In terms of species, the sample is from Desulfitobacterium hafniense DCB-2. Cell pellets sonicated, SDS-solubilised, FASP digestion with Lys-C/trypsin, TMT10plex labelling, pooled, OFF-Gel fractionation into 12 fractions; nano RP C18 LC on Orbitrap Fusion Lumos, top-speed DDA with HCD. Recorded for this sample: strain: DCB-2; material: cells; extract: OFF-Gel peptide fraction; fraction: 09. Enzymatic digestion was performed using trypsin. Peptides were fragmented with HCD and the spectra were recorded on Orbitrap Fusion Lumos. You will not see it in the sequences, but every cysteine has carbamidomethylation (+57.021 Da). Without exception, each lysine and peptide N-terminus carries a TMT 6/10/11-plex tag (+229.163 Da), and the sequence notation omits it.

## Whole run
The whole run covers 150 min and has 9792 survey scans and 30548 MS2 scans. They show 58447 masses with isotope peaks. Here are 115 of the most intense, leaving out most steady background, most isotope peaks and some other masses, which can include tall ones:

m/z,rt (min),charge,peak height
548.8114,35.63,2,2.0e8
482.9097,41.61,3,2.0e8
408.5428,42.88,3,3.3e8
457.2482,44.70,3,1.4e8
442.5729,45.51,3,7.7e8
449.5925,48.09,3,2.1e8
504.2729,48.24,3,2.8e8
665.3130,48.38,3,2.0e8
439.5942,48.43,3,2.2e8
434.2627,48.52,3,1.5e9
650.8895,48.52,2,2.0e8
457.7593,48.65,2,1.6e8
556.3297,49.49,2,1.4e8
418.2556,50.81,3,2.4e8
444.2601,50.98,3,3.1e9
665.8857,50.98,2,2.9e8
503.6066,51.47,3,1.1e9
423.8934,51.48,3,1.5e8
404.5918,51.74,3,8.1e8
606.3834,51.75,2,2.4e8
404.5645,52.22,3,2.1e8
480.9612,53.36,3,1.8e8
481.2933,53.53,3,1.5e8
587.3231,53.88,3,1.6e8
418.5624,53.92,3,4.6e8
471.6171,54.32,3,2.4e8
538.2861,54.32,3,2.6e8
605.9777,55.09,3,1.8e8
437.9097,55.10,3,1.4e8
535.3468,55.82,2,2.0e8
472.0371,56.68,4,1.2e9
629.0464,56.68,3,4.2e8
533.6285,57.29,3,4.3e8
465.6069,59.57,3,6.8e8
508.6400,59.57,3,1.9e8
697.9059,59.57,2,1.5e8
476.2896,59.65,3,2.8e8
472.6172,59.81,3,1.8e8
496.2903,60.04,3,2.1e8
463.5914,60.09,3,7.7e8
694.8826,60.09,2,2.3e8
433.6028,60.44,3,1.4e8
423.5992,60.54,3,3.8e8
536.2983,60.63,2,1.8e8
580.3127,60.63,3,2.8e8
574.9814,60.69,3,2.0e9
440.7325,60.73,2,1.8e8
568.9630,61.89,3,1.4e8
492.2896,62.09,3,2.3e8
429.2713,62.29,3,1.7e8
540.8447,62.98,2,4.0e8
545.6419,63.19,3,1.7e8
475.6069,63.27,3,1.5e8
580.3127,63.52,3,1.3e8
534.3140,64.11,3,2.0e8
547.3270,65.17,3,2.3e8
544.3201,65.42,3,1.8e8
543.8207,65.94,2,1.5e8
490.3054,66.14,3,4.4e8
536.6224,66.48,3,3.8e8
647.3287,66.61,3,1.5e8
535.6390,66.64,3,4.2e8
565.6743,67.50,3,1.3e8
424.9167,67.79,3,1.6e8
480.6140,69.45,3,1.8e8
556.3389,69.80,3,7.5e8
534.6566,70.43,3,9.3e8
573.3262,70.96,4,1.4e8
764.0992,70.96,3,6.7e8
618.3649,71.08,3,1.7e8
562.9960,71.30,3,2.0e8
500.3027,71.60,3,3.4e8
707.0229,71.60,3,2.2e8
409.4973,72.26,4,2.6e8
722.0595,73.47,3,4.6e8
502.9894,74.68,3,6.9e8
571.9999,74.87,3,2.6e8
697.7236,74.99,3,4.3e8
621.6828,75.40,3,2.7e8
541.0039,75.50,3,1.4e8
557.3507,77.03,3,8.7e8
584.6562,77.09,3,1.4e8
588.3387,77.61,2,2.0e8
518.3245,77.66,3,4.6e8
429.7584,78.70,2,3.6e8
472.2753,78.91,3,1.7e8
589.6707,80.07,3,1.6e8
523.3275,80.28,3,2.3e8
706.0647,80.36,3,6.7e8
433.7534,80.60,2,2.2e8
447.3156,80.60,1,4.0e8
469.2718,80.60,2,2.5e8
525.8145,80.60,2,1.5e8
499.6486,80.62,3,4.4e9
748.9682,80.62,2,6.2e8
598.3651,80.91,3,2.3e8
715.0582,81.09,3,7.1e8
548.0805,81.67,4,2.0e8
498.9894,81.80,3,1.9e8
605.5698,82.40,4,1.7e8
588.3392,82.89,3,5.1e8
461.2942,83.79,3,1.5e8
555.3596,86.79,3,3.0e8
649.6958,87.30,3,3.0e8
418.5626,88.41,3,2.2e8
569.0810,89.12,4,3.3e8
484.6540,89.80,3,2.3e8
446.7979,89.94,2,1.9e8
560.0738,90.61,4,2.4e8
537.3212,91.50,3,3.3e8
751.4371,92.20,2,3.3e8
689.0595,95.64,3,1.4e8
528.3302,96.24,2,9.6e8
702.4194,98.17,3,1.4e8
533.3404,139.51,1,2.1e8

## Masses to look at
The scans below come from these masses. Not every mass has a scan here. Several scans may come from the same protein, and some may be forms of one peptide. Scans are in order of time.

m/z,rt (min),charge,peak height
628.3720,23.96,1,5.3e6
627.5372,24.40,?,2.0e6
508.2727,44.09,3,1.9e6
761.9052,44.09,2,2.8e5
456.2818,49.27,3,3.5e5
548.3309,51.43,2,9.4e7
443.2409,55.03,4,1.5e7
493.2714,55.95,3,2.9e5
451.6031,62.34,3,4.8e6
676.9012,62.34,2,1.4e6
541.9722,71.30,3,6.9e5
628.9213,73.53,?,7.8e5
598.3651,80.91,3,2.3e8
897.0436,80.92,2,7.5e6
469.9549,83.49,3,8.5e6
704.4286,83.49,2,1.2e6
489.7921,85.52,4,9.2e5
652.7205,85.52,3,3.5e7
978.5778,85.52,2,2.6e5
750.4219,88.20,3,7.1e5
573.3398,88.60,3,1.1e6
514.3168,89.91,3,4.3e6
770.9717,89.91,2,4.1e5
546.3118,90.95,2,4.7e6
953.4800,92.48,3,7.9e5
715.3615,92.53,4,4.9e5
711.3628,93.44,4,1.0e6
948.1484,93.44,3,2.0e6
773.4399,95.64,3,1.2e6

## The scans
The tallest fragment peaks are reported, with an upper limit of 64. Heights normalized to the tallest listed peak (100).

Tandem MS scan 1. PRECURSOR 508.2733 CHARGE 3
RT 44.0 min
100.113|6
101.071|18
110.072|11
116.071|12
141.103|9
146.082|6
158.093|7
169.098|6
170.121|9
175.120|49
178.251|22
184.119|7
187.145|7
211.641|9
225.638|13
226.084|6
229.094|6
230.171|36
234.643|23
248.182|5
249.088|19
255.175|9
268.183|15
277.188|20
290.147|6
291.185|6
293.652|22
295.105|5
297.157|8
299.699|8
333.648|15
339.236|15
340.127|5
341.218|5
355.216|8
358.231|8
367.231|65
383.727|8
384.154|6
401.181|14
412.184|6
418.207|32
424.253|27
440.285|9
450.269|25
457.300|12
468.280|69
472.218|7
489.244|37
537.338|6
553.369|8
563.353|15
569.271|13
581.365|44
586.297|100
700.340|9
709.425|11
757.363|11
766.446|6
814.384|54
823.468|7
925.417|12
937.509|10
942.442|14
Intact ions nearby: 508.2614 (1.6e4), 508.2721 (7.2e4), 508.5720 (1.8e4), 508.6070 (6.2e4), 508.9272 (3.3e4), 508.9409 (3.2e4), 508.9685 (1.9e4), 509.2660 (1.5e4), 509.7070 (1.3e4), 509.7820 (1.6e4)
Putative peptide: HTLQGGNPAQDR (99%)
Source protein: Stage 0 sporulation protein A homolog (Dhaf_4779, B8FZ22)
Interpreted peaks: 101.071 [Q immonium] | 110.072 [H immonium] | 141.103 [int. PA-CO] | 158.093 [y1-NH3] | 169.098 [int. PA] | 175.120 [y1] | 184.119 [b1^2] | 225.638 [b2-H2O^2] | 229.094 [int. GGN] | 230.171 [intact tag] | 234.643 [b2^2] | 290.147 [y2] | 291.185 [b3^2] | 293.652 [y5^2] | 297.157 [int. PAQ] | 339.236 [a1] | 355.216 [b4^2] | 367.231 [b1] | 383.727 [b5^2] | 401.181 [y3-NH3] | 412.184 [int. PAQD] | 418.207 [y3] | 440.285 [a2] | 450.269 [b2-H2O] | 468.280 [b2] | 472.218 [y4-NH3] | 489.244 [y4] | 553.369 [a3] | 563.353 [b3-H2O] | 569.271 [y5-NH3] | 581.365 [b3] | 586.297 [y5] | 700.340 [y6] | 709.425 [b4] | 757.363 [y7] | 766.446 [b5] | 814.384 [y8] | 823.468 [b6] | 925.417 [y9-NH3] | 937.509 [b7] | 942.442 [y9]

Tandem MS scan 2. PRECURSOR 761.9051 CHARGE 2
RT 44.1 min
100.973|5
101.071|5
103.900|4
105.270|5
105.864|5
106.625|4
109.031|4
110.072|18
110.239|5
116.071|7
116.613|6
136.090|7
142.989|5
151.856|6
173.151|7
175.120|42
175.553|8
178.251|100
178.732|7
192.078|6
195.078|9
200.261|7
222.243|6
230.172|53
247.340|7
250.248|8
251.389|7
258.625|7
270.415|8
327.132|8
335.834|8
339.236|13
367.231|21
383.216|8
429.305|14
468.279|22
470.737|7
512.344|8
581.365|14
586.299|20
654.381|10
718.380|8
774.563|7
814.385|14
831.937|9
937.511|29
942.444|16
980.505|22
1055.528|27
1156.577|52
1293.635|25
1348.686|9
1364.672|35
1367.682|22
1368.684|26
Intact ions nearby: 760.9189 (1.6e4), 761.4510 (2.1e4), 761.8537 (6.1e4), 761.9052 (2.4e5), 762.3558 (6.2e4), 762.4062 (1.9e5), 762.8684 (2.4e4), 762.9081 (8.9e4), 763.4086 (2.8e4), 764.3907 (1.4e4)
Same neutral mass as scan 1, at another charge and at about the same time. The peaks in common include that scan's b1, b2, b3, b7, y1, y5, y8 and y9.
Putative peptide: HTLQGGNPAQDR (99%)
Source protein: Stage 0 sporulation protein A homolog (Dhaf_4779, B8FZ22)
Interpreted peaks: 101.071 [Q immonium] | 110.072 [H immonium] | 175.120 [y1] | 230.172 [intact tag] | 339.236 [a1] | 367.231 [b1] | 468.279 [b2] | 581.365 [b3] | 586.299 [y5] | 814.385 [y8] | 937.511 [b7] | 942.444 [y9] | 1055.528 [y10] | 1156.577 [y11] | 1348.686 [b11]

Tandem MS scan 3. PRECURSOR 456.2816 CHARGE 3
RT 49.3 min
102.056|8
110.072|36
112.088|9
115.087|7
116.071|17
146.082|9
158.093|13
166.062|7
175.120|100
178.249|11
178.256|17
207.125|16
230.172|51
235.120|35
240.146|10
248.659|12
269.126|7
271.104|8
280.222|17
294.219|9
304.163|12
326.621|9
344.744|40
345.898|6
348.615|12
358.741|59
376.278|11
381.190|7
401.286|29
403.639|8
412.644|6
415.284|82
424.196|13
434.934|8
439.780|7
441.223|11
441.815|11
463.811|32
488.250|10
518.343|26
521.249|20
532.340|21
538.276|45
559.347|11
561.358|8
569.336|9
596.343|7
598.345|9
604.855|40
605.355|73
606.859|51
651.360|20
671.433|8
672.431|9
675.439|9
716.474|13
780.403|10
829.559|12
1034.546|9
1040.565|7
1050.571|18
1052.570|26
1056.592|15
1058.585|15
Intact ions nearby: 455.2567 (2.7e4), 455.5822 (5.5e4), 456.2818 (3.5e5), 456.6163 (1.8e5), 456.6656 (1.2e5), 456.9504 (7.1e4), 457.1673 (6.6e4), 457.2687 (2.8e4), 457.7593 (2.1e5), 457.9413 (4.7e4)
Putative peptide: KELPHER (99%)
Source protein: Stage 0 sporulation protein A homolog (Dhaf_4674, B8FXS0)
Interpreted peaks: 102.056 [E immonium] | 110.072 [H immonium] | 112.088 [R-NH3 immonium] | 158.093 [y1-NH3] | 175.120 [y1] | 207.125 [int. PH-CO] | 230.172 [intact tag] | 235.120 [int. PH] | 294.219 [b1^2] | 304.163 [y2] | 358.741 [b2^2] | 415.284 [b3^2] | 424.196 [y3-NH3] | 441.223 [y3] | 463.811 [b4^2] | 521.249 [y4-NH3] | 532.340 [b5^2] | 538.276 [y4] | 651.360 [y5] | 716.474 [b2] | 780.403 [y6] | 829.559 [b3]

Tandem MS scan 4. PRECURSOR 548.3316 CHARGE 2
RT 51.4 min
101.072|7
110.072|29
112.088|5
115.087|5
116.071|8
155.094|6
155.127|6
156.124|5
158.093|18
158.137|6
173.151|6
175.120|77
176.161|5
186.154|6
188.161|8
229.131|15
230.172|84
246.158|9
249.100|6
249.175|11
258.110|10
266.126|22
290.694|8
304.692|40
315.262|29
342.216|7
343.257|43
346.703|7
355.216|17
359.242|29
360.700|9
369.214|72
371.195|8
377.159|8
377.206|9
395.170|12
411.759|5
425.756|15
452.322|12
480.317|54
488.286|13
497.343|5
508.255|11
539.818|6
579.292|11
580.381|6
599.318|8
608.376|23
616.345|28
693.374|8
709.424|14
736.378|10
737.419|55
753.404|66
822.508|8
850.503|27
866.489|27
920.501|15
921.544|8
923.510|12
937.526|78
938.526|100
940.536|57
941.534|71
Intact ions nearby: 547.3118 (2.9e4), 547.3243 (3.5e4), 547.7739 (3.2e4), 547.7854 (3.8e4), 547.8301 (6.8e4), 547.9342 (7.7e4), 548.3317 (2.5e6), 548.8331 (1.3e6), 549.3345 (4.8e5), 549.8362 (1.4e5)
Putative peptide: LHQELAR (99%)
Source protein: ATP synthase subunit delta (atpH, B8FZ37)
Interpreted peaks: 101.072 [Q immonium] | 110.072 [H immonium] | 112.088 [R-NH3 immonium] | 158.093 [y1-NH3] | 175.120 [y1] | 229.131 [y2-NH3] | 230.172 [intact tag] | 246.158 [y2] | 258.110 [int. QE] | 266.126 [int. HQ] | 315.262 [a1] | 342.216 [y3-NH3] | 343.257 [b1] | 359.242 [y3] | 360.700 [b4-NH3^2] | 369.214 [b4^2] | 371.195 [int. QEL] | 377.159 [int. HQE-H2O] | 377.206 [y6^2] | 395.170 [int. HQE] | 425.756 [b5^2] | 452.322 [a2] | 480.317 [b2] | 488.286 [y4] | 508.255 [int. HQEL] | 539.818 [precursor-NH3^2] | 580.381 [a3] | 599.318 [y5-NH3] | 608.376 [b3] | 616.345 [y5] | 709.424 [a4] | 736.378 [y6-NH3] | 737.419 [b4] | 753.404 [y6] | 822.508 [a5] | 850.503 [b5] | 921.544 [b6]

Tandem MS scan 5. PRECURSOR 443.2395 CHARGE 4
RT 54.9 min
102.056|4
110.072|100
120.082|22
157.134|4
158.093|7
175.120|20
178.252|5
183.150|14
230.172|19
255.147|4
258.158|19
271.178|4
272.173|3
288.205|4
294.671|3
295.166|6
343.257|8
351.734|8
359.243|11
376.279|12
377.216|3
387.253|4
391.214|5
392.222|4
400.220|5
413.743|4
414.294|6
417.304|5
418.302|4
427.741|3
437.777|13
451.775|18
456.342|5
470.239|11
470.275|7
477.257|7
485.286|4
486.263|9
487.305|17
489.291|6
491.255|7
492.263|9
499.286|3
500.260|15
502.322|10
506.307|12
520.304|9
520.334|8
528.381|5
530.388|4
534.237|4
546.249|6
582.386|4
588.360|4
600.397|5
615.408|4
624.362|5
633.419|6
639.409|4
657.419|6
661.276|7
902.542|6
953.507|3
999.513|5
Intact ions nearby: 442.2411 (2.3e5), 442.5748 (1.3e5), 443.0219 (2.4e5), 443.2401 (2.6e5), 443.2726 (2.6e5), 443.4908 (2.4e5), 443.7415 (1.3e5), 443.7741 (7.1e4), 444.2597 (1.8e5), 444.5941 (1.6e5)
Putative peptide: RNP[Oxidation]GEAEFHQALR (35%)
Source protein: Glutamate dehydrogenase (Dhaf_4852, B8G0B1), if the peptide is right
Interpreted peaks: 102.056 [E immonium] | 110.072 [H immonium] | 120.082 [F immonium] | 158.093 [y1-NH3] | 175.120 [y1] | 230.172 [intact tag] | 271.178 [y2-NH3] | 288.205 [y2] | 359.243 [y3] | 391.214 [b5-H2O^2] | 400.220 [b5^2] | 470.275 [y4-NH3] | 477.257 [y8-H2O^2] | 486.263 [y8^2] | 487.305 [y4] | 491.255 [b7-H2O^2] | 500.260 [b7^2] | 624.362 [y5] | 953.507 [y8-H2O] | 999.513 [b7]

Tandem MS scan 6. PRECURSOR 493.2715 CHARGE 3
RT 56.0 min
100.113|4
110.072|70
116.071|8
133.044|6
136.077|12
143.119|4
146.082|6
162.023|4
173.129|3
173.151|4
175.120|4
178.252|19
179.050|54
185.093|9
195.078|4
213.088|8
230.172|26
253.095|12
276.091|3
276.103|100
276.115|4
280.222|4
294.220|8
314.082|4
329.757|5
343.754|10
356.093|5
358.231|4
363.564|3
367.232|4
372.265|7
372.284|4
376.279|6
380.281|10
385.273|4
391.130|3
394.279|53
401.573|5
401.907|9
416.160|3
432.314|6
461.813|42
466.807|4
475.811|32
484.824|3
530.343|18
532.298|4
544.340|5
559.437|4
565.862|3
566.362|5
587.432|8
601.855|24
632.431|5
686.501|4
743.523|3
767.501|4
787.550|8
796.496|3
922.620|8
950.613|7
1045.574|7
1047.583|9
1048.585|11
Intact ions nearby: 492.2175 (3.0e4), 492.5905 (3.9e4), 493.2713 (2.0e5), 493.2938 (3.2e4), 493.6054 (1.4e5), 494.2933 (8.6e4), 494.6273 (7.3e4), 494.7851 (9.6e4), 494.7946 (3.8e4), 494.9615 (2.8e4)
Putative peptide: KVTYHDPC (99%)
Source protein: Glycolate oxidase iron-sulfur subunit (Dhaf_4517, B8FWM0)
Interpreted peaks: 110.072 [H immonium] | 133.044 [C(cam) immonium] | 136.077 [Y immonium] | 179.050 [y1] | 185.093 [int. DP-CO] | 213.088 [int. DP] | 230.172 [intact tag] | 253.095 [int. HD] | 276.103 [y2] | 294.220 [b1^2] | 343.754 [b2^2] | 385.273 [b3-H2O^2] | 391.130 [y3] | 394.279 [b3^2] | 416.160 [int. YHD] | 466.807 [b4-H2O^2] | 475.811 [b4^2] | 544.340 [b5^2] | 559.437 [a1] | 587.432 [b1] | 601.855 [b6^2] | 686.501 [b2] | 787.550 [b3] | 922.620 [a4] | 950.613 [b4]

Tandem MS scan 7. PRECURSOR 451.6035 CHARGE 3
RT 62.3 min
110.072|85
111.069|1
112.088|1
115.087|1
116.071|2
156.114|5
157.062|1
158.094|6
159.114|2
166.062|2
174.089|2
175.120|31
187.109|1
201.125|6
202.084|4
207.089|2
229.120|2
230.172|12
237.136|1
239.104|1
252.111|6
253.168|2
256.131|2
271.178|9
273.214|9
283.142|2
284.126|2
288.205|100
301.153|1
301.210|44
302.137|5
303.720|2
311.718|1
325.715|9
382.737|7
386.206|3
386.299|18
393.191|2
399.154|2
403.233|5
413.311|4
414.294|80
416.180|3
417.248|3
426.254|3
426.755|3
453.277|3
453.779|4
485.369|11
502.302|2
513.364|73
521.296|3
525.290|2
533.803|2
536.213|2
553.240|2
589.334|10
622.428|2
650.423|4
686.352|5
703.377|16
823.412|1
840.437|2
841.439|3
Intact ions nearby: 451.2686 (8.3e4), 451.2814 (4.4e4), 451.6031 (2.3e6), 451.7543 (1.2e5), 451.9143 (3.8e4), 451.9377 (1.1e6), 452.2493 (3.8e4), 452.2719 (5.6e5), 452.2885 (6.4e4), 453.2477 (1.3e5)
Putative peptide: AIVHNSVDIR (99%)
Source protein: t-SNARE coiled-coil homology domain-containing protein (Dhaf_4211, B8FTX6)
Interpreted peaks: 110.072 [H immonium] | 112.088 [R-NH3 immonium] | 158.094 [y1-NH3] | 159.114 [int. SV-CO] | 174.089 [int. NS-CO] | 175.120 [y1] | 187.109 [int. SV] | 201.125 [int. DI-CO] | 202.084 [int. NS] | 229.120 [int. DI] | 230.172 [intact tag] | 237.136 [int. VH] | 252.111 [int. HN] | 271.178 [y2-NH3] | 273.214 [a1] | 283.142 [int. NSV-H2O] | 284.126 [int. SVD-H2O] | 288.205 [y2] | 301.153 [int. NSV] | 301.210 [b1] | 302.137 [int. SVD] | 325.715 [b4^2] | 382.737 [b5^2] | 386.206 [y3-NH3] | 386.299 [a2] | 403.233 [y3] | 414.294 [b2] | 416.180 [int. NSVD] | 417.248 [b6-H2O^2] | 426.254 [b6^2] | 426.755 [b6^2 M+1] | 485.369 [a3] | 502.302 [y4] | 513.364 [b3] | 589.334 [y5] | 622.428 [a4] | 650.423 [b4] | 686.352 [y6-NH3] | 703.377 [y6] | 823.412 [y7-NH3] | 840.437 [y7]

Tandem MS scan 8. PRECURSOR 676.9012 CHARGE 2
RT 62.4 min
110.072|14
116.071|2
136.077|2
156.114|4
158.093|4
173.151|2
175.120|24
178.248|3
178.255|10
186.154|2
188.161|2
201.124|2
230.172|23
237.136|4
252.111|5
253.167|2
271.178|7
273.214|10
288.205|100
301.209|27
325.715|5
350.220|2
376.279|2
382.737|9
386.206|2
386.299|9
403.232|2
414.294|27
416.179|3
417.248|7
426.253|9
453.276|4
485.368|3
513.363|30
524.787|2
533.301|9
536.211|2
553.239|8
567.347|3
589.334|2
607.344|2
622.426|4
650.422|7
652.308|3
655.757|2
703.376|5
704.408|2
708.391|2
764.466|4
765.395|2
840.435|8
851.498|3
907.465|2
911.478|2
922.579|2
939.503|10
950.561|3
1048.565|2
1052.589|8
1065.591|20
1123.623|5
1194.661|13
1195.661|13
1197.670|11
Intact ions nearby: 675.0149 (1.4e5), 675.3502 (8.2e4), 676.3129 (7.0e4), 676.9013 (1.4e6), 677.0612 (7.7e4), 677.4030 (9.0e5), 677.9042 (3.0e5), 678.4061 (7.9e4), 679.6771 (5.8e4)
Same neutral mass as scan 7, at another charge and at about the same time. Shared peaks include scan 7's b5^2, b6^2, y1, y2, y3, y5, y6 and y7.
Putative peptide: AIVHNSVDIR (99%)
Source protein: t-SNARE coiled-coil homology domain-containing protein (Dhaf_4211, B8FTX6)
Interpreted peaks: 110.072 [H immonium] | 158.093 [y1-NH3] | 175.120 [y1] | 230.172 [intact tag] | 237.136 [int. VH] | 252.111 [int. HN] | 271.178 [y2-NH3] | 273.214 [a1] | 288.205 [y2] | 301.209 [b1] | 350.220 [int. IVH] | 382.737 [b5^2] | 386.206 [y3-NH3] | 386.299 [a2] | 403.232 [y3] | 414.294 [b2] | 416.179 [int. NSVD] | 417.248 [b6-H2O^2] | 426.253 [b6^2] | 485.368 [a3] | 513.363 [b3] | 524.787 [b8-NH3^2] | 533.301 [b8^2] | 589.334 [y5] | 622.426 [a4] | 650.422 [b4] | 703.376 [y6] | 764.466 [b5] | 840.435 [y7] | 851.498 [b6] | 939.503 [y8] | 950.561 [b7] | 1048.565 [b8-NH3] | 1052.589 [y9] | 1065.591 [b8]

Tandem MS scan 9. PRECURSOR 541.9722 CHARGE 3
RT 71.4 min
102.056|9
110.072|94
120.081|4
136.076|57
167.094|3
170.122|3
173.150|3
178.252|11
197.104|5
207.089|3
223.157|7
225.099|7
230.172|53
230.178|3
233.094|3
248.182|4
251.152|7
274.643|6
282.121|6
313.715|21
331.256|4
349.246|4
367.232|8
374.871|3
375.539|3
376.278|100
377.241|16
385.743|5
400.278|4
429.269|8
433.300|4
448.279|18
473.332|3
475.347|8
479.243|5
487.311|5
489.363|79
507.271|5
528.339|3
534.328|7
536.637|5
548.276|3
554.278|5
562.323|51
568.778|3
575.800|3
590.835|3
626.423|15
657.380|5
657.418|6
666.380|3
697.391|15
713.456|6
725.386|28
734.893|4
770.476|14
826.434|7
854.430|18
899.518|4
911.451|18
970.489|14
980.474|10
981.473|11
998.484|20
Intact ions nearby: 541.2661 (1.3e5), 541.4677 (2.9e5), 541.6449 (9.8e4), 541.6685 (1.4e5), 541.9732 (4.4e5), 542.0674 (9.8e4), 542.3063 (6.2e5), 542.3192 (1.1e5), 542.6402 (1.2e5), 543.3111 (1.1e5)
Putative peptide: FANYEGSHLK (99%)
Source protein: Undecaprenyl-phosphate glucose phosphotransferase (Dhaf_4475, B8FWH9)
Interpreted peaks: 102.056 [E immonium] | 110.072 [H immonium] | 120.081 [F immonium] | 136.076 [Y immonium] | 197.104 [int. SH-CO] | 207.089 [int. SH-H2O] | 223.157 [int. HL-CO] | 225.099 [int. SH] | 230.172 [intact tag] | 251.152 [int. HL] | 282.121 [int. GSH] | 313.715 [y3^2] | 349.246 [a1] | 376.278 [y1] | 377.241 [b1] | 385.743 [y5^2] | 448.279 [b2] | 489.363 [y2] | 534.328 [a3] | 562.323 [b3] | 626.423 [y3] | 697.391 [a4] | 713.456 [y4] | 725.386 [b4] | 770.476 [y5] | 826.434 [a5] | 854.430 [b5] | 899.518 [y6] | 911.451 [b6] | 970.489 [a7] | 980.474 [b7-H2O] | 981.473 [b7-H2O M+1] | 998.484 [b7]

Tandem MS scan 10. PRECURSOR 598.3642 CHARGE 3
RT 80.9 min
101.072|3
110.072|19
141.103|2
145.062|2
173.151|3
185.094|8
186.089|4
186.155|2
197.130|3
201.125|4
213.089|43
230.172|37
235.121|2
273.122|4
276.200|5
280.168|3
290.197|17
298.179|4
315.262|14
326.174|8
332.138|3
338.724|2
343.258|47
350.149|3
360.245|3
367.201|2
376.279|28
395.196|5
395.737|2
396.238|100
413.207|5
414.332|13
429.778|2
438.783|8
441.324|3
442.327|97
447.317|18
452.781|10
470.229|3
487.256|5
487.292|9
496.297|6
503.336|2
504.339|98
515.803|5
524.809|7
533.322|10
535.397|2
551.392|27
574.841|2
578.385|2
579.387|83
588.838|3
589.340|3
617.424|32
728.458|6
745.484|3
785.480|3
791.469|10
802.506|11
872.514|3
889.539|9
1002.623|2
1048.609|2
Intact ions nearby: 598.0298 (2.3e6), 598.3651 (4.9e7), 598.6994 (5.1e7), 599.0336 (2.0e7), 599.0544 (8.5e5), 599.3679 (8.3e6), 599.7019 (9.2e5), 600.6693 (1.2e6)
Putative peptide: LVHPDLSGQIGAK (99%)
Source protein: Glycolate oxidase iron-sulfur subunit (Dhaf_4517, B8FWM0)
Interpreted peaks: 101.072 [Q immonium] | 110.072 [H immonium] | 145.062 [int. SG] | 185.094 [int. PD-CO] | 186.089 [int. GQ] | 201.125 [int. LS] | 213.089 [int. PD] | 230.172 [intact tag] | 235.121 [int. HP] | 273.122 [int. SGQ] | 290.197 [b3^2] | 315.262 [a1] | 326.174 [int. PDL] | 338.724 [b4^2] | 343.258 [b1] | 350.149 [int. HPD] | 376.279 [y1] | 396.238 [b5^2] | 413.207 [int. PDLS] | 414.332 [a2] | 442.327 [b2] | 447.317 [y2] | 452.781 [b6^2] | 470.229 [int. PDLSG] | 487.292 [b7-H2O^2] | 496.297 [b7^2] | 504.339 [y3] | 515.803 [b8-H2O^2] | 524.809 [b8^2] | 551.392 [a3] | 579.387 [b3] | 588.838 [b9^2] | 589.340 [b9^2 M+1] | 617.424 [y4] | 728.458 [y5-NH3] | 745.484 [y5] | 785.480 [y6-NH3] | 791.469 [b5] | 802.506 [y6] | 872.514 [y7-NH3] | 889.539 [y7] | 1002.623 [y8] | 1048.609 [b8]

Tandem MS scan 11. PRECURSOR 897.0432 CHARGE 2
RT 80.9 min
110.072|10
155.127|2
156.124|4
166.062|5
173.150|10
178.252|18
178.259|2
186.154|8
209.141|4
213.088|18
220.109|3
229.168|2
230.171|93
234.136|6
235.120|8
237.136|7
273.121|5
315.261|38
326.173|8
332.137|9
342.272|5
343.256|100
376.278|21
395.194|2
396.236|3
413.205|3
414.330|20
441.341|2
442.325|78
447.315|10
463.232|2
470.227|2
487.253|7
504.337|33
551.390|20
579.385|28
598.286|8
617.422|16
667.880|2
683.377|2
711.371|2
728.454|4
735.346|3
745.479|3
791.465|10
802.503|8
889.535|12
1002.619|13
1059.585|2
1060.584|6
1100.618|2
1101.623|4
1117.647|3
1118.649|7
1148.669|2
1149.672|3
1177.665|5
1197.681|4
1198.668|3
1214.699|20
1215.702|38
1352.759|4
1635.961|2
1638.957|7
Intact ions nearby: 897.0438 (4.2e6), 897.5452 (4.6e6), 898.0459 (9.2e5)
The same neutral mass as scan 10, in a different charge state and at about the same time. Shared peaks include that scan's y1, y2, y3, y4, y5, y6, y7 and y8.
Putative peptide: LVHPDLSGQIGAK (99%)
Source protein: Glycolate oxidase iron-sulfur subunit (Dhaf_4517, B8FWM0)
Interpreted peaks: 110.072 [H immonium] | 209.141 [int. VH-CO] | 213.088 [int. PD] | 230.171 [intact tag] | 235.120 [int. HP] | 237.136 [int. VH] | 273.121 [int. SGQ] | 315.261 [a1] | 326.173 [int. PDL] | 343.256 [b1] | 376.278 [y1] | 413.205 [int. PDLS] | 414.330 [a2] | 442.325 [b2] | 447.315 [y2] | 463.232 [int. HPDL] | 470.227 [int. PDLSG] | 504.337 [y3] | 551.390 [a3] | 579.385 [b3] | 598.286 [int. PDLSGQ] | 617.422 [y4] | 728.454 [y5-NH3] | 745.479 [y5] | 791.465 [b5] | 802.503 [y6] | 889.535 [y7] | 1002.619 [y8] | 1100.618 [y9-NH3] | 1117.647 [y9] | 1197.681 [y10-NH3] | 1214.699 [y10]

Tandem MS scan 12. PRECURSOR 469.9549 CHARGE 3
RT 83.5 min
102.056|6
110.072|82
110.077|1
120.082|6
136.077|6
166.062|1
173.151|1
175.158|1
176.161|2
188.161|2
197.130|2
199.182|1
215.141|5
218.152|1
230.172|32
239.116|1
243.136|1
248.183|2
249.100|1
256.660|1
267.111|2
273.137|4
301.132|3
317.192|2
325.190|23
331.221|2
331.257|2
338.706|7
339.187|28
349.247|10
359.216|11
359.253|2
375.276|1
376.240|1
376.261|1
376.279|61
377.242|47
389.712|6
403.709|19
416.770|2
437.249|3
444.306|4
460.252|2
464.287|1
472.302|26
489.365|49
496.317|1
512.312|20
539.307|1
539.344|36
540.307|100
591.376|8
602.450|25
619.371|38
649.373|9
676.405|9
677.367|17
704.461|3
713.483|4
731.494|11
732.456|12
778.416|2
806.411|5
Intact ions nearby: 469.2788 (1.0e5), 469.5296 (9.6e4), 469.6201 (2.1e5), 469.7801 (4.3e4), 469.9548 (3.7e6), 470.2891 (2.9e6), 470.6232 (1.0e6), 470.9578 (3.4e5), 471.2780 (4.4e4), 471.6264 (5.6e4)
Putative peptide: FYHELLK (99%)
Source protein: Methylenetetrahydrofolate--tRNA-(uracil-5-)-methyltransferase TrmFO (trmFO, Q24UF0)
Interpreted peaks: 102.056 [E immonium] | 110.072 [H immonium] | 120.082 [F immonium] | 136.077 [Y immonium] | 215.141 [int. EL-CO] | 230.172 [intact tag] | 239.116 [int. HE-CO] | 243.136 [int. EL] | 249.100 [int. HE-H2O] | 267.111 [int. HE] | 273.137 [int. YH-CO] | 301.132 [int. YH] | 339.187 [b3^2] | 349.247 [a1] | 359.253 [y1-NH3] | 376.279 [y1] | 377.242 [b1] | 403.709 [b4^2] | 460.252 [b5^2] | 489.365 [y2] | 512.312 [a2] | 540.307 [b2] | 602.450 [y3] | 649.373 [a3] | 677.367 [b3] | 713.483 [y4-H2O] | 731.494 [y4] | 778.416 [a4] | 806.411 [b4]

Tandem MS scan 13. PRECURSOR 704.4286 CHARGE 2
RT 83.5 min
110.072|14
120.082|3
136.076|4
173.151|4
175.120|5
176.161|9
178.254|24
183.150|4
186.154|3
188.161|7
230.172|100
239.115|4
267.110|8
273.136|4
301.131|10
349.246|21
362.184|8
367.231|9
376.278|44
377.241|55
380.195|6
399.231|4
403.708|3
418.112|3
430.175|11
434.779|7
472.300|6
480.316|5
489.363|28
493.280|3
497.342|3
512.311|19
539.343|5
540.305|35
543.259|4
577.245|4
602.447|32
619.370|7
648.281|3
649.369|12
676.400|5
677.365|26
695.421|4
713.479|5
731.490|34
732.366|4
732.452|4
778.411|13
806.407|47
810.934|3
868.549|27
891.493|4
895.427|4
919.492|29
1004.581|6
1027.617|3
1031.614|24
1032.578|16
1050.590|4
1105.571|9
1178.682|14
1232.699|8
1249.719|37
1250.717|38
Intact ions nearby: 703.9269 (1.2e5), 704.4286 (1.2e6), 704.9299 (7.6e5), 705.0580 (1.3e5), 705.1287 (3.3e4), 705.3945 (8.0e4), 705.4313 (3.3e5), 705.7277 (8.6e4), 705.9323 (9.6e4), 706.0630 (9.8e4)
The same neutral mass as scan 12, at another charge and at about the same time. The peaks in common include that scan's b2, b3, b4, b4^2, y1, y2, y3 and y4.
Putative peptide: FYHELLK (99%)
Source protein: Methylenetetrahydrofolate--tRNA-(uracil-5-)-methyltransferase TrmFO (trmFO, Q24UF0)
Interpreted peaks: 110.072 [H immonium] | 120.082 [F immonium] | 136.076 [Y immonium] | 230.172 [intact tag] | 239.115 [int. HE-CO] | 267.110 [int. HE] | 273.136 [int. YH-CO] | 301.131 [int. YH] | 349.246 [a1] | 362.184 [int. HEL-H2O] | 376.278 [y1] | 377.241 [b1] | 380.195 [int. HEL] | 403.708 [b4^2] | 430.175 [int. YHE] | 434.779 [y5^2] | 489.363 [y2] | 493.280 [int. HELL] | 512.311 [a2] | 540.305 [b2] | 543.259 [int. YHEL] | 602.447 [y3] | 649.369 [a3] | 677.365 [b3] | 695.421 [precursor-H2O^2] | 713.479 [y4-H2O] | 731.490 [y4] | 778.411 [a4] | 806.407 [b4] | 868.549 [y5] | 891.493 [a5] | 919.492 [b5] | 1004.581 [a6] | 1031.614 [y6] | 1032.578 [b6]

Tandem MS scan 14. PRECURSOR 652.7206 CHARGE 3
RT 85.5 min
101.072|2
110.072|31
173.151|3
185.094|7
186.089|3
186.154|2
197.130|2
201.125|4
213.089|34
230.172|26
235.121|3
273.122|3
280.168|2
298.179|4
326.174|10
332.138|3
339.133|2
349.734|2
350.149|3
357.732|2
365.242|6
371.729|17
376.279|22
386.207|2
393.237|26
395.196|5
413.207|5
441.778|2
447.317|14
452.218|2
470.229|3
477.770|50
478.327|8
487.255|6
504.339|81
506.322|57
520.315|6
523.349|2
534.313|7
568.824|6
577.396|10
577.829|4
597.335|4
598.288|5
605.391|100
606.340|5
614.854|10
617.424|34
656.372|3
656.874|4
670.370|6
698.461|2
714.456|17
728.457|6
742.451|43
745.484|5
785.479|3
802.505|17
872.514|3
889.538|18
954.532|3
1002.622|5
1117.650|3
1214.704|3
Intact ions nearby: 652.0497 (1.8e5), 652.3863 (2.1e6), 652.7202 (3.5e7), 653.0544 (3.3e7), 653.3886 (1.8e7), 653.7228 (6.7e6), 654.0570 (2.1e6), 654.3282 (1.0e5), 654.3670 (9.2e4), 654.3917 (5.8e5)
Relative to scan 11, this peptide measures about 163.07 Da heavier. Recurring here: that scan's y3, y4, y5, y6, y7, y8, y9 and y10. Moved by the same mass: that scan's b1 to 506.322 (b2 here), b2 to 605.391 (b3 here), b3 to 742.451 (b4 here), b5 to 954.532 (b6 here).
Putative peptide: YLVHPDLSGQIGAK (99%)
Source protein: Glycolate oxidase iron-sulfur subunit (Dhaf_4517, B8FWM0)
Interpreted peaks: 101.072 [Q immonium] | 110.072 [H immonium] | 185.094 [int. PD-CO] | 186.089 [int. GQ] | 201.125 [int. LS] | 213.089 [int. PD] | 230.172 [intact tag] | 235.121 [int. HP] | 273.122 [int. SGQ] | 326.174 [int. PDL] | 350.149 [int. HPD] | 365.242 [a1] | 371.729 [b4^2] | 376.279 [y1] | 386.207 [int. LSGQ] | 393.237 [b1] | 413.207 [int. PDLS] | 447.317 [y2] | 470.229 [int. PDLSG] | 477.770 [b6^2] | 478.327 [a2] | 504.339 [y3] | 506.322 [b2] | 534.313 [b7^2] | 568.824 [b8-H2O^2] | 577.396 [a3] | 577.829 [b8^2] | 597.335 [b9-H2O^2] | 598.288 [int. PDLSGQ] | 605.391 [b3] | 606.340 [b9^2] | 617.424 [y4] | 670.370 [b10^2] | 714.456 [a4] | 728.457 [y5-NH3] | 742.451 [b4] | 745.484 [y5] | 785.479 [y6-NH3] | 802.505 [y6] | 872.514 [y7-NH3] | 889.538 [y7] | 954.532 [b6] | 1002.622 [y8] | 1117.650 [y9] | 1214.704 [y10]

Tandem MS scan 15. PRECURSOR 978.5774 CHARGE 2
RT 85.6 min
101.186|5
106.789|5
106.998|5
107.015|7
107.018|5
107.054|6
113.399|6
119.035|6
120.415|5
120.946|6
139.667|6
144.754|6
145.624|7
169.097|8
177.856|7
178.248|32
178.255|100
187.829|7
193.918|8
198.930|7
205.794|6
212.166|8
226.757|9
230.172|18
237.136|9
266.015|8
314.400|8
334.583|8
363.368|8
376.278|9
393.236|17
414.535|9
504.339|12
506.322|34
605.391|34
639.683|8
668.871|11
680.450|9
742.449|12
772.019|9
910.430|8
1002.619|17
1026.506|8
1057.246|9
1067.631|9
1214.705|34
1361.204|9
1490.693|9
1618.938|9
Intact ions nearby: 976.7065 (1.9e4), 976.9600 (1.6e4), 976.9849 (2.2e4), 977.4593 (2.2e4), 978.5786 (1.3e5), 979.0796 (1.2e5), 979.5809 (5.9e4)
The same neutral mass as scan 14, at another charge and at about the same time. Shared peaks include that scan's b1, b2, b3, b4, y1, y3, y8 and y10.
Putative peptide: YLVHPDLSGQIGAK (99%)
Source protein: Glycolate oxidase iron-sulfur subunit (Dhaf_4517, B8FWM0)
Interpreted peaks: 230.172 [intact tag] | 376.278 [y1] | 393.236 [b1] | 504.339 [y3] | 506.322 [b2] | 605.391 [b3] | 742.449 [b4] | 1002.619 [y8] | 1214.705 [y10]

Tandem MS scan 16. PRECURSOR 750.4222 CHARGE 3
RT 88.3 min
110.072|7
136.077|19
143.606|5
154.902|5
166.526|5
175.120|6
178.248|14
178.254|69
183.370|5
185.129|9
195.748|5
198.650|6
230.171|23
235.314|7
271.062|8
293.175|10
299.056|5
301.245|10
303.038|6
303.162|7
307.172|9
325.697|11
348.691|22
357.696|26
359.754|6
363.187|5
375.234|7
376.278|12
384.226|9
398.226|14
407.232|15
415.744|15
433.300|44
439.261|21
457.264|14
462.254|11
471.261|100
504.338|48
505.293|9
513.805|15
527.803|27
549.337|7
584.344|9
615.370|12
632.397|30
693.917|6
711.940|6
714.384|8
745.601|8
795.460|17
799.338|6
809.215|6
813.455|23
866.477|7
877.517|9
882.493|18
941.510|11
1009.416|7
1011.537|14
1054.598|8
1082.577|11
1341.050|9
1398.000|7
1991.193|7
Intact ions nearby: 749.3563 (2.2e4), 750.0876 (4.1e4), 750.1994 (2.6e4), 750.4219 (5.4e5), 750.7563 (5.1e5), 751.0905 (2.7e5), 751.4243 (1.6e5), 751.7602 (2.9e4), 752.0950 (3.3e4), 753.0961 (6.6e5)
Putative peptide: VM[Oxidation]HTVQILAESYQAGK (90%); VMH[Oxidation]TVQILAESYQAGK (5%)
Source protein: Glycolate oxidase iron-sulfur subunit (Dhaf_4517, B8FWM0)
Interpreted peaks, assuming the first: 110.072 [H immonium] | 136.077 [Y immonium] | 185.129 [int. LA] | 230.171 [intact tag] | 301.245 [a1] | 307.172 [b3^2] | 348.691 [b4-H2O^2] | 357.696 [b4^2] | 376.278 [y1] | 398.226 [b5-H2O^2] | 407.232 [b5^2] | 433.300 [y2] | 462.254 [b6-H2O^2] | 471.261 [b6^2] | 504.338 [y3] | 527.803 [b7^2] | 549.337 [b3-CH4SO] | 584.344 [b8^2] | 615.370 [y4-NH3] | 632.397 [y4] | 714.384 [b4] | 795.460 [y5] | 813.455 [b5] | 877.517 [b6-CH4SO] | 882.493 [y6] | 941.510 [b6] | 1011.537 [y7] | 1054.598 [b7] | 1082.577 [y8]

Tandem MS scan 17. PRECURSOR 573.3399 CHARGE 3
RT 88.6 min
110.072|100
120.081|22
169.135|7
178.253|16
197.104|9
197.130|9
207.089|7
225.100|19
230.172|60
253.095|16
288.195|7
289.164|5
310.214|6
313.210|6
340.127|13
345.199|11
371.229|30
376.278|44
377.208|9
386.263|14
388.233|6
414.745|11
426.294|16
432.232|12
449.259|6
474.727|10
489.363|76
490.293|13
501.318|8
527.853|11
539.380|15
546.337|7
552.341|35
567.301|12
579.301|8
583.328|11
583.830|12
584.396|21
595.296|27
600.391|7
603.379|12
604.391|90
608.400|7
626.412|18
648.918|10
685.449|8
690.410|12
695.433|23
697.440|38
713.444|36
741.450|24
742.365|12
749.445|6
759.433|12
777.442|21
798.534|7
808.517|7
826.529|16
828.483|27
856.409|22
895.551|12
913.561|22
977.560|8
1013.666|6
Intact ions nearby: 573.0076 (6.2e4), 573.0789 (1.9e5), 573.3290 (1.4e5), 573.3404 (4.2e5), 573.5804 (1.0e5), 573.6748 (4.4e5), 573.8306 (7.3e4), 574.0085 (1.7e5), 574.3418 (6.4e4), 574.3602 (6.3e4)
Putative peptide: M[Oxidation]LISSISHDLK (99%)
Source protein: histidine kinase (Dhaf_2920, B8FYM0)
Interpreted peaks: 110.072 [H immonium] | 197.104 [int. SH-CO] | 207.089 [int. SH-H2O] | 225.100 [int. SH] | 230.172 [intact tag] | 253.095 [int. HD] | 340.127 [int. SHD] | 371.229 [y4^2] | 376.278 [y1] | 377.208 [b1] | 414.745 [y5^2] | 426.294 [b2-CH4SO] | 489.363 [y2] | 490.293 [b2] | 539.380 [b3-CH4SO] | 603.379 [b3] | 604.391 [y3] | 626.412 [b4-CH4SO] | 690.410 [b4] | 713.444 [b5-CH4SO] | 741.450 [y4] | 749.445 [a5] | 759.433 [b5-H2O] | 777.442 [b5] | 826.529 [b6-CH4SO] | 828.483 [y5] | 913.561 [b7-CH4SO] | 977.560 [b7]

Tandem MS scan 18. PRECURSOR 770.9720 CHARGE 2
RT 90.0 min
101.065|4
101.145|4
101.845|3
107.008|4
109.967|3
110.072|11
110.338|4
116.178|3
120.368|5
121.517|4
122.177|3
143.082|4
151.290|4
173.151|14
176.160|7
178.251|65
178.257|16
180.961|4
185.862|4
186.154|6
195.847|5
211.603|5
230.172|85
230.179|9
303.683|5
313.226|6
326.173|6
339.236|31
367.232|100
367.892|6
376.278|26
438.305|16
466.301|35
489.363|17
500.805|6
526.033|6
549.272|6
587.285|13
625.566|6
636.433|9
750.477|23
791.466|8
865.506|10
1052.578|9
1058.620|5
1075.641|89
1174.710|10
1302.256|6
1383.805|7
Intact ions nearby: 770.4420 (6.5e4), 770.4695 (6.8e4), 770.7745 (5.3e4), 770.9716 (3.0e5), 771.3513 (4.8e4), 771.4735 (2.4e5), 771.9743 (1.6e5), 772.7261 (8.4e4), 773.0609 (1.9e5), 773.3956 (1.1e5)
Putative peptide: HVPLDNFLK (99%)
Source protein: Undecaprenyl-phosphate glucose phosphotransferase (Dhaf_4475, B8FWH9)
Interpreted peaks: 110.072 [H immonium] | 230.172 [intact tag] | 326.173 [int. PLD] | 339.236 [a1] | 367.232 [b1] | 376.278 [y1] | 438.305 [a2] | 466.301 [b2] | 489.363 [y2] | 587.285 [int. PLDNF] | 636.433 [y3] | 750.477 [y4] | 791.466 [b5] | 865.506 [y5] | 1052.578 [b7] | 1058.620 [y7-NH3] | 1075.641 [y7] | 1174.710 [y8]

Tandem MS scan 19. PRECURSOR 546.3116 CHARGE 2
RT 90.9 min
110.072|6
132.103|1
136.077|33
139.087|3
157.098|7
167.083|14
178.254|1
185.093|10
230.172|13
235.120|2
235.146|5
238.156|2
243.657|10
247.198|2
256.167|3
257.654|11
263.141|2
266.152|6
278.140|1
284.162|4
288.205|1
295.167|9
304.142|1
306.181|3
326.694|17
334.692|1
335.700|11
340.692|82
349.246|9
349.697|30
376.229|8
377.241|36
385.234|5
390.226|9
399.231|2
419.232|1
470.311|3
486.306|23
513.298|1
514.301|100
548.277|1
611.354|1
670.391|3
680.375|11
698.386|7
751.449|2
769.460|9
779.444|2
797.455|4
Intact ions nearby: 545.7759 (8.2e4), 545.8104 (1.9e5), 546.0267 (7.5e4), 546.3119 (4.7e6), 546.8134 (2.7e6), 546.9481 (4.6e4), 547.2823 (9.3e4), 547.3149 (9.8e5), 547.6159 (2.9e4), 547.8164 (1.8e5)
Putative peptide: FHPSVYL (98%)
Source protein: Glutamate dehydrogenase (Dhaf_4852, B8G0B1)
Interpreted peaks: 110.072 [H immonium] | 132.103 [y1] | 136.077 [Y immonium] | 157.098 [int. PS-CO] | 167.083 [int. PS-H2O] | 185.093 [int. PS] | 230.172 [intact tag] | 235.120 [int. HP] | 235.146 [int. VY-CO] | 263.141 [int. VY] | 266.152 [int. PSV-H2O] | 284.162 [int. PSV] | 295.167 [y2] | 340.692 [b4-H2O^2] | 349.246 [a1] | 349.697 [b4^2] | 377.241 [b1] | 390.226 [b5-H2O^2] | 399.231 [b5^2] | 486.306 [a2] | 514.301 [b2] | 611.354 [b3] | 670.391 [a4] | 680.375 [b4-H2O] | 698.386 [b4] | 769.460 [a5] | 779.444 [b5-H2O] | 797.455 [b5]

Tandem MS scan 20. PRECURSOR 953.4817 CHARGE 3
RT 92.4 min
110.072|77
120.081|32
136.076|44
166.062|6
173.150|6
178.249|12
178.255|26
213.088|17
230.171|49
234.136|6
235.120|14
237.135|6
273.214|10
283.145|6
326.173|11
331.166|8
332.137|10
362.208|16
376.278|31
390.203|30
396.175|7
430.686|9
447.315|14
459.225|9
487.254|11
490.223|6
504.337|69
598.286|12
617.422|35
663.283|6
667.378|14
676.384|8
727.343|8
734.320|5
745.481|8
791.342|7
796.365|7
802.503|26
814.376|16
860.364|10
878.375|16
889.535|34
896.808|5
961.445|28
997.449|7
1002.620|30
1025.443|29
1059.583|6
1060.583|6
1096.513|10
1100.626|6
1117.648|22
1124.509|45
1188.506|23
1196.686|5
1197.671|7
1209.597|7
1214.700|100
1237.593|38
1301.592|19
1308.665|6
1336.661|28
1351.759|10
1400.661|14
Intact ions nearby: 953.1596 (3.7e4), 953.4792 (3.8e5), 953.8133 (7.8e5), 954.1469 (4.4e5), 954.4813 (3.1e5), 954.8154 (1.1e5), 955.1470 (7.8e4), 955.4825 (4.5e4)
Compared with scan 15, this peptide measures about 902.28 Da heavier. Shared peaks include scan 15's y1, y3, y8 and y10.
Putative peptide: CCGM[Dioxidation]AGSFYLVHPDLSGQIGAK (85%)
Source protein: Glycolate oxidase iron-sulfur subunit (Dhaf_4517, B8FWM0)
Interpreted peaks: 110.072 [H immonium] | 120.081 [F immonium] | 136.076 [Y immonium] | 213.088 [int. PD] | 230.171 [intact tag] | 235.120 [int. HP] | 237.135 [int. VH] | 326.173 [int. PDL] | 362.208 [a1] | 376.278 [y1] | 390.203 [b1] | 447.315 [y2] | 504.337 [y3] | 598.286 [int. PDLSGQ] | 617.422 [y4] | 667.378 [y11-H2O^2] | 676.384 [y11^2] | 745.481 [y5] | 802.503 [y6] | 889.535 [y7] | 1002.620 [y8] | 1100.626 [y9-NH3] | 1117.648 [y9] | 1196.686 [y10-H2O] | 1197.671 [y10-NH3] | 1214.700 [y10] | 1351.759 [y11]

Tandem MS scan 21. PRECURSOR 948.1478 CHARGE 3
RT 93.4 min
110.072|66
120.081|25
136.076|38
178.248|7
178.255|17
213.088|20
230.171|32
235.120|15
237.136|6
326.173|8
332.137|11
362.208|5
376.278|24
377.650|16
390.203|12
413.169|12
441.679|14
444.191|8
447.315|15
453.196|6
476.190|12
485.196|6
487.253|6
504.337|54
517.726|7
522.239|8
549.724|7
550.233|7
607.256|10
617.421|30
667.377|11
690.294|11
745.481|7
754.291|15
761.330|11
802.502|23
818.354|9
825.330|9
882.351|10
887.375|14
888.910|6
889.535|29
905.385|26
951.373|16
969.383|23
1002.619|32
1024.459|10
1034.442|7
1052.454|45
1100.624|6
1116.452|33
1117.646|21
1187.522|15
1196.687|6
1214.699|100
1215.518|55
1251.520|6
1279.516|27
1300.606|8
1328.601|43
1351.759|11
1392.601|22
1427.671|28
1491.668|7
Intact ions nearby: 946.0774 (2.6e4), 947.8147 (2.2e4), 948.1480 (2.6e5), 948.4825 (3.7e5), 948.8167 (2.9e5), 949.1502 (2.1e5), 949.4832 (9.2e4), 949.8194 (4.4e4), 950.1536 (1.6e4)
Compared with scan 20, this peptide measures about 16.00 Da lighter. The peaks in common include scan 20's y4, y5, y6, y7, y8, y9, y10 and y11.
Putative peptide: CCGM[Oxidation]AGSFYLVHPDLSGQIGAK (99%)
Source protein: Glycolate oxidase iron-sulfur subunit (Dhaf_4517, B8FWM0)
Interpreted peaks: 110.072 [H immonium] | 120.081 [F immonium] | 136.076 [Y immonium] | 213.088 [int. PD] | 230.171 [intact tag] | 235.120 [int. HP] | 237.136 [int. VH] | 326.173 [int. PDL] | 362.208 [a1] | 376.278 [y1] | 390.203 [b1] | 447.315 [y2] | 504.337 [y3] | 522.239 [a2] | 550.233 [b2] | 607.256 [b3] | 617.421 [y4] | 667.377 [y11-H2O^2] | 690.294 [b4-CH4SO] | 745.481 [y5] | 754.291 [b4] | 761.330 [b5-CH4SO] | 802.502 [y6] | 818.354 [b6-CH4SO] | 825.330 [b5] | 882.351 [b6] | 889.535 [y7] | 905.385 [b7-CH4SO] | 951.373 [b7-H2O] | 969.383 [b7] | 1002.619 [y8] | 1052.454 [b8-CH4SO] | 1100.624 [y9-NH3] | 1116.452 [b8] | 1117.646 [y9] | 1196.687 [y10-H2O] | 1214.699 [y10] | 1215.518 [b9-CH4SO] | 1251.520 [a9] | 1279.516 [b9] | 1328.601 [b10-CH4SO] | 1351.759 [y11] | 1392.601 [b10] | 1427.671 [b11-CH4SO] | 1491.668 [b11]

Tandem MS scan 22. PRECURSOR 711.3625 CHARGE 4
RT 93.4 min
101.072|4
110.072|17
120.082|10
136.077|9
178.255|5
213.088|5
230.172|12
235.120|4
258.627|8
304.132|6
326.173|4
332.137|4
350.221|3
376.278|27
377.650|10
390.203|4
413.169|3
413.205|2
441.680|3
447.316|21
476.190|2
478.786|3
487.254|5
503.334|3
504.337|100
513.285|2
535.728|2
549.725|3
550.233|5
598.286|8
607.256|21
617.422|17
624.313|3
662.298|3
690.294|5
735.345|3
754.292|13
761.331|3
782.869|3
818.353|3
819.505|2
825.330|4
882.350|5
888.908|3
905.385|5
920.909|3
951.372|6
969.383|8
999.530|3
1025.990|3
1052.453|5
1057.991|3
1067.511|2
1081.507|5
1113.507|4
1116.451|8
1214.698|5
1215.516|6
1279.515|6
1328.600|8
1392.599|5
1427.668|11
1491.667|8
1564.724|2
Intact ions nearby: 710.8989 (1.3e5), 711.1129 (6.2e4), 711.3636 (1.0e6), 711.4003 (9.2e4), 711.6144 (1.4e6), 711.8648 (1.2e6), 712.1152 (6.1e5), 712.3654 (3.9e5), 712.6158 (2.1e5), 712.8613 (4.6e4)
The same neutral mass as scan 21, in a different charge state and at about the same time. The peaks in common include that scan's b9, b10, b11, y1, y2, y3, y4 and y10.
Putative peptide: CCGM[Oxidation]AGSFYLVHPDLSGQIGAK (99%)
Source protein: Glycolate oxidase iron-sulfur subunit (Dhaf_4517, B8FWM0)
Interpreted peaks: 101.072 [Q immonium] | 110.072 [H immonium] | 120.082 [F immonium] | 136.077 [Y immonium] | 213.088 [int. PD] | 230.172 [intact tag] | 235.120 [int. HP] | 326.173 [int. PDL] | 350.221 [int. LVH] | 376.278 [y1] | 390.203 [b1] | 413.205 [int. PDLS] | 447.316 [y2] | 504.337 [y3] | 513.285 [int. YLVH] | 550.233 [b2] | 598.286 [int. PDLSGQ] | 607.256 [b3] | 617.422 [y4] | 690.294 [b4-CH4SO] | 754.292 [b4] | 761.331 [b5-CH4SO] | 818.353 [b6-CH4SO] | 825.330 [b5] | 882.350 [b6] | 905.385 [b7-CH4SO] | 920.909 [b14^2] | 951.372 [b7-H2O] | 969.383 [b7] | 1052.453 [b8-CH4SO] | 1113.507 [b18^2] | 1116.451 [b8] | 1214.698 [y10] | 1215.516 [b9-CH4SO] | 1279.515 [b9] | 1328.600 [b10-CH4SO] | 1392.599 [b10] | 1427.668 [b11-CH4SO] | 1491.667 [b11] | 1564.724 [b12-CH4SO]

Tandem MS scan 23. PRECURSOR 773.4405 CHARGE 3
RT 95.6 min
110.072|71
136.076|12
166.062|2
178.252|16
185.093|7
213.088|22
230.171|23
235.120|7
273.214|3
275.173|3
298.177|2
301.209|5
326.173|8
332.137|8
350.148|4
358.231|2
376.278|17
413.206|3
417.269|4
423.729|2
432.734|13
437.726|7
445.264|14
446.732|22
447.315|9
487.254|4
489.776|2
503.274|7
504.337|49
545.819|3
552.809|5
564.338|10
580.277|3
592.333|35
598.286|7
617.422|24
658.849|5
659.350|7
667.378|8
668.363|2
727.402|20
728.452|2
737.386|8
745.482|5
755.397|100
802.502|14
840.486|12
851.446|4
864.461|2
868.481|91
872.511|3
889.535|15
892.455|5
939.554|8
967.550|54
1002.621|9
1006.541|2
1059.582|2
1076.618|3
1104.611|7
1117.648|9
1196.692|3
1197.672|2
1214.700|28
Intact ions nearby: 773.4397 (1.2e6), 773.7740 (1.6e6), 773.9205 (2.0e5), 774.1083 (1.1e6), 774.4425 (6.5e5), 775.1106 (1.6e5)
Relative to scan 15, the neutral mass is about 362.16 Da heavier. Recurring here: scan 15's y1, y3, y8 and y10. Moved by the same mass: that scan's b1 to 755.397 (b5 here), b2 to 868.481 (b6 here), b3 to 967.550 (b7 here), b4 to 1104.611 (b8 here).
Putative peptide: AGSFYLVHPDLSGQIGAK (99%)
Source protein: Glycolate oxidase iron-sulfur subunit (Dhaf_4517, B8FWM0)
Interpreted peaks: 110.072 [H immonium] | 136.076 [Y immonium] | 185.093 [int. PD-CO] | 213.088 [int. PD] | 230.171 [intact tag] | 235.120 [int. HP] | 273.214 [a1] | 301.209 [b1] | 326.173 [int. PDL] | 350.148 [int. HPD] | 358.231 [b2] | 376.278 [y1] | 413.206 [int. PDLS] | 417.269 [a3] | 445.264 [b3] | 447.315 [y2] | 504.337 [y3] | 552.809 [b8^2] | 564.338 [a4] | 592.333 [b4] | 598.286 [int. PDLSGQ] | 617.422 [y4] | 658.849 [b10^2] | 659.350 [b10^2 M+1] | 667.378 [y11-H2O^2] | 727.402 [a5] | 728.452 [y5-NH3] | 737.386 [b5-H2O] | 745.482 [y5] | 755.397 [b5] | 802.502 [y6] | 840.486 [a6] | 851.446 [b14^2] | 868.481 [b6] | 872.511 [y7-NH3] | 889.535 [y7] | 939.554 [a7] | 967.550 [b7] | 1002.621 [y8] | 1076.618 [a8] | 1104.611 [b8] | 1117.648 [y9] | 1196.692 [y10-H2O] | 1197.672 [y10-NH3] | 1214.700 [y10]

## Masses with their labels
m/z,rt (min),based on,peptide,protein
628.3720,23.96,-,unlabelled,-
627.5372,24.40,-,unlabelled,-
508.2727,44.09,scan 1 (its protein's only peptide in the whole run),HTLQGGNPAQDR,Stage 0 sporulation protein A homolog (B8FZ22) (rests on one peptide)
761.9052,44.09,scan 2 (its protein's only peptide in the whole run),HTLQGGNPAQDR,Stage 0 sporulation protein A homolog (B8FZ22) (rests on one peptide)
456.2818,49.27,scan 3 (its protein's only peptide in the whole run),KELPHER,Stage 0 sporulation protein A homolog (B8FXS0) (rests on one peptide)
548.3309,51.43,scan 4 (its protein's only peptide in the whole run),LHQELAR,atpH (rests on one peptide)
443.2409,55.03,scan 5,RNP[Oxidation]GEAEFHQALR (only a guess),"Glutamate dehydrogenase (B8G0B1), if the peptide is right"
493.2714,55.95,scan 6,KVTYHDPC,Glycolate oxidase iron-sulfur subunit (B8FWM0)
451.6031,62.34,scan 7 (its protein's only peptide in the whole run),AIVHNSVDIR,t-SNARE coiled-coil homology domain-containing protein (B8FTX6) (rests on one peptide)
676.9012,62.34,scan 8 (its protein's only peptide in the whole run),AIVHNSVDIR,t-SNARE coiled-coil homology domain-containing protein (B8FTX6) (rests on one peptide)
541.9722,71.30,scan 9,FANYEGSHLK,Undecaprenyl-phosphate glucose phosphotransferase (B8FWH9)
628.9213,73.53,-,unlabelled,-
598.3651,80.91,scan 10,LVHPDLSGQIGAK,Glycolate oxidase iron-sulfur subunit (B8FWM0)
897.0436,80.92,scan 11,LVHPDLSGQIGAK,Glycolate oxidase iron-sulfur subunit (B8FWM0)
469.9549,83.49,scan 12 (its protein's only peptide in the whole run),FYHELLK,trmFO (rests on one peptide)
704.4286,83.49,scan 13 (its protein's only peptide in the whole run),FYHELLK,trmFO (rests on one peptide)
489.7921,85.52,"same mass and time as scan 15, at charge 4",YLVHPDLSGQIGAK,Glycolate oxidase iron-sulfur subunit (B8FWM0)
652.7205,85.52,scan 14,YLVHPDLSGQIGAK,Glycolate oxidase iron-sulfur subunit (B8FWM0)
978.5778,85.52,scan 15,YLVHPDLSGQIGAK,Glycolate oxidase iron-sulfur subunit (B8FWM0)
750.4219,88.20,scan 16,VM[Oxidation]HTVQILAESYQAGK (site uncertain),Glycolate oxidase iron-sulfur subunit (B8FWM0)
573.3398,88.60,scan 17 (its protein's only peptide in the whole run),M[Oxidation]LISSISHDLK,histidine kinase (B8FYM0) (rests on one peptide)
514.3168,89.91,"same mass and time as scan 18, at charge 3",HVPLDNFLK,Undecaprenyl-phosphate glucose phosphotransferase (B8FWH9)
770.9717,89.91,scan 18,HVPLDNFLK,Undecaprenyl-phosphate glucose phosphotransferase (B8FWH9)
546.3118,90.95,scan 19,FHPSVYL,Glutamate dehydrogenase (B8G0B1)
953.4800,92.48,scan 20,CCGM[Dioxidation]AGSFYLVHPDLSGQIGAK,Glycolate oxidase iron-sulfur subunit (B8FWM0)
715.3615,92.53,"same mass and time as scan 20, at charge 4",CCGM[Dioxidation]AGSFYLVHPDLSGQIGAK,Glycolate oxidase iron-sulfur subunit (B8FWM0)
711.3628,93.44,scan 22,CCGM[Oxidation]AGSFYLVHPDLSGQIGAK,Glycolate oxidase iron-sulfur subunit (B8FWM0)
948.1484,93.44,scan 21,CCGM[Oxidation]AGSFYLVHPDLSGQIGAK,Glycolate oxidase iron-sulfur subunit (B8FWM0)
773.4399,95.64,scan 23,AGSFYLVHPDLSGQIGAK,Glycolate oxidase iron-sulfur subunit (B8FWM0)

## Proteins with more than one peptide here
- Scans 6, 10, 11, 14, 15, 16, 20, 21, 22 and 23: 6 peptides of Glycolate oxidase iron-sulfur subunit (Dhaf_4517, B8FWM0). These scans cover residues 313-320, 353-374 and 411-426 of its 434 residues.
- Scans 9 and 18: 2 peptides of Undecaprenyl-phosphate glucose phosphotransferase (Dhaf_4475, B8FWH9). These scans cover residues 33-42 and 264-272 of its 463 residues.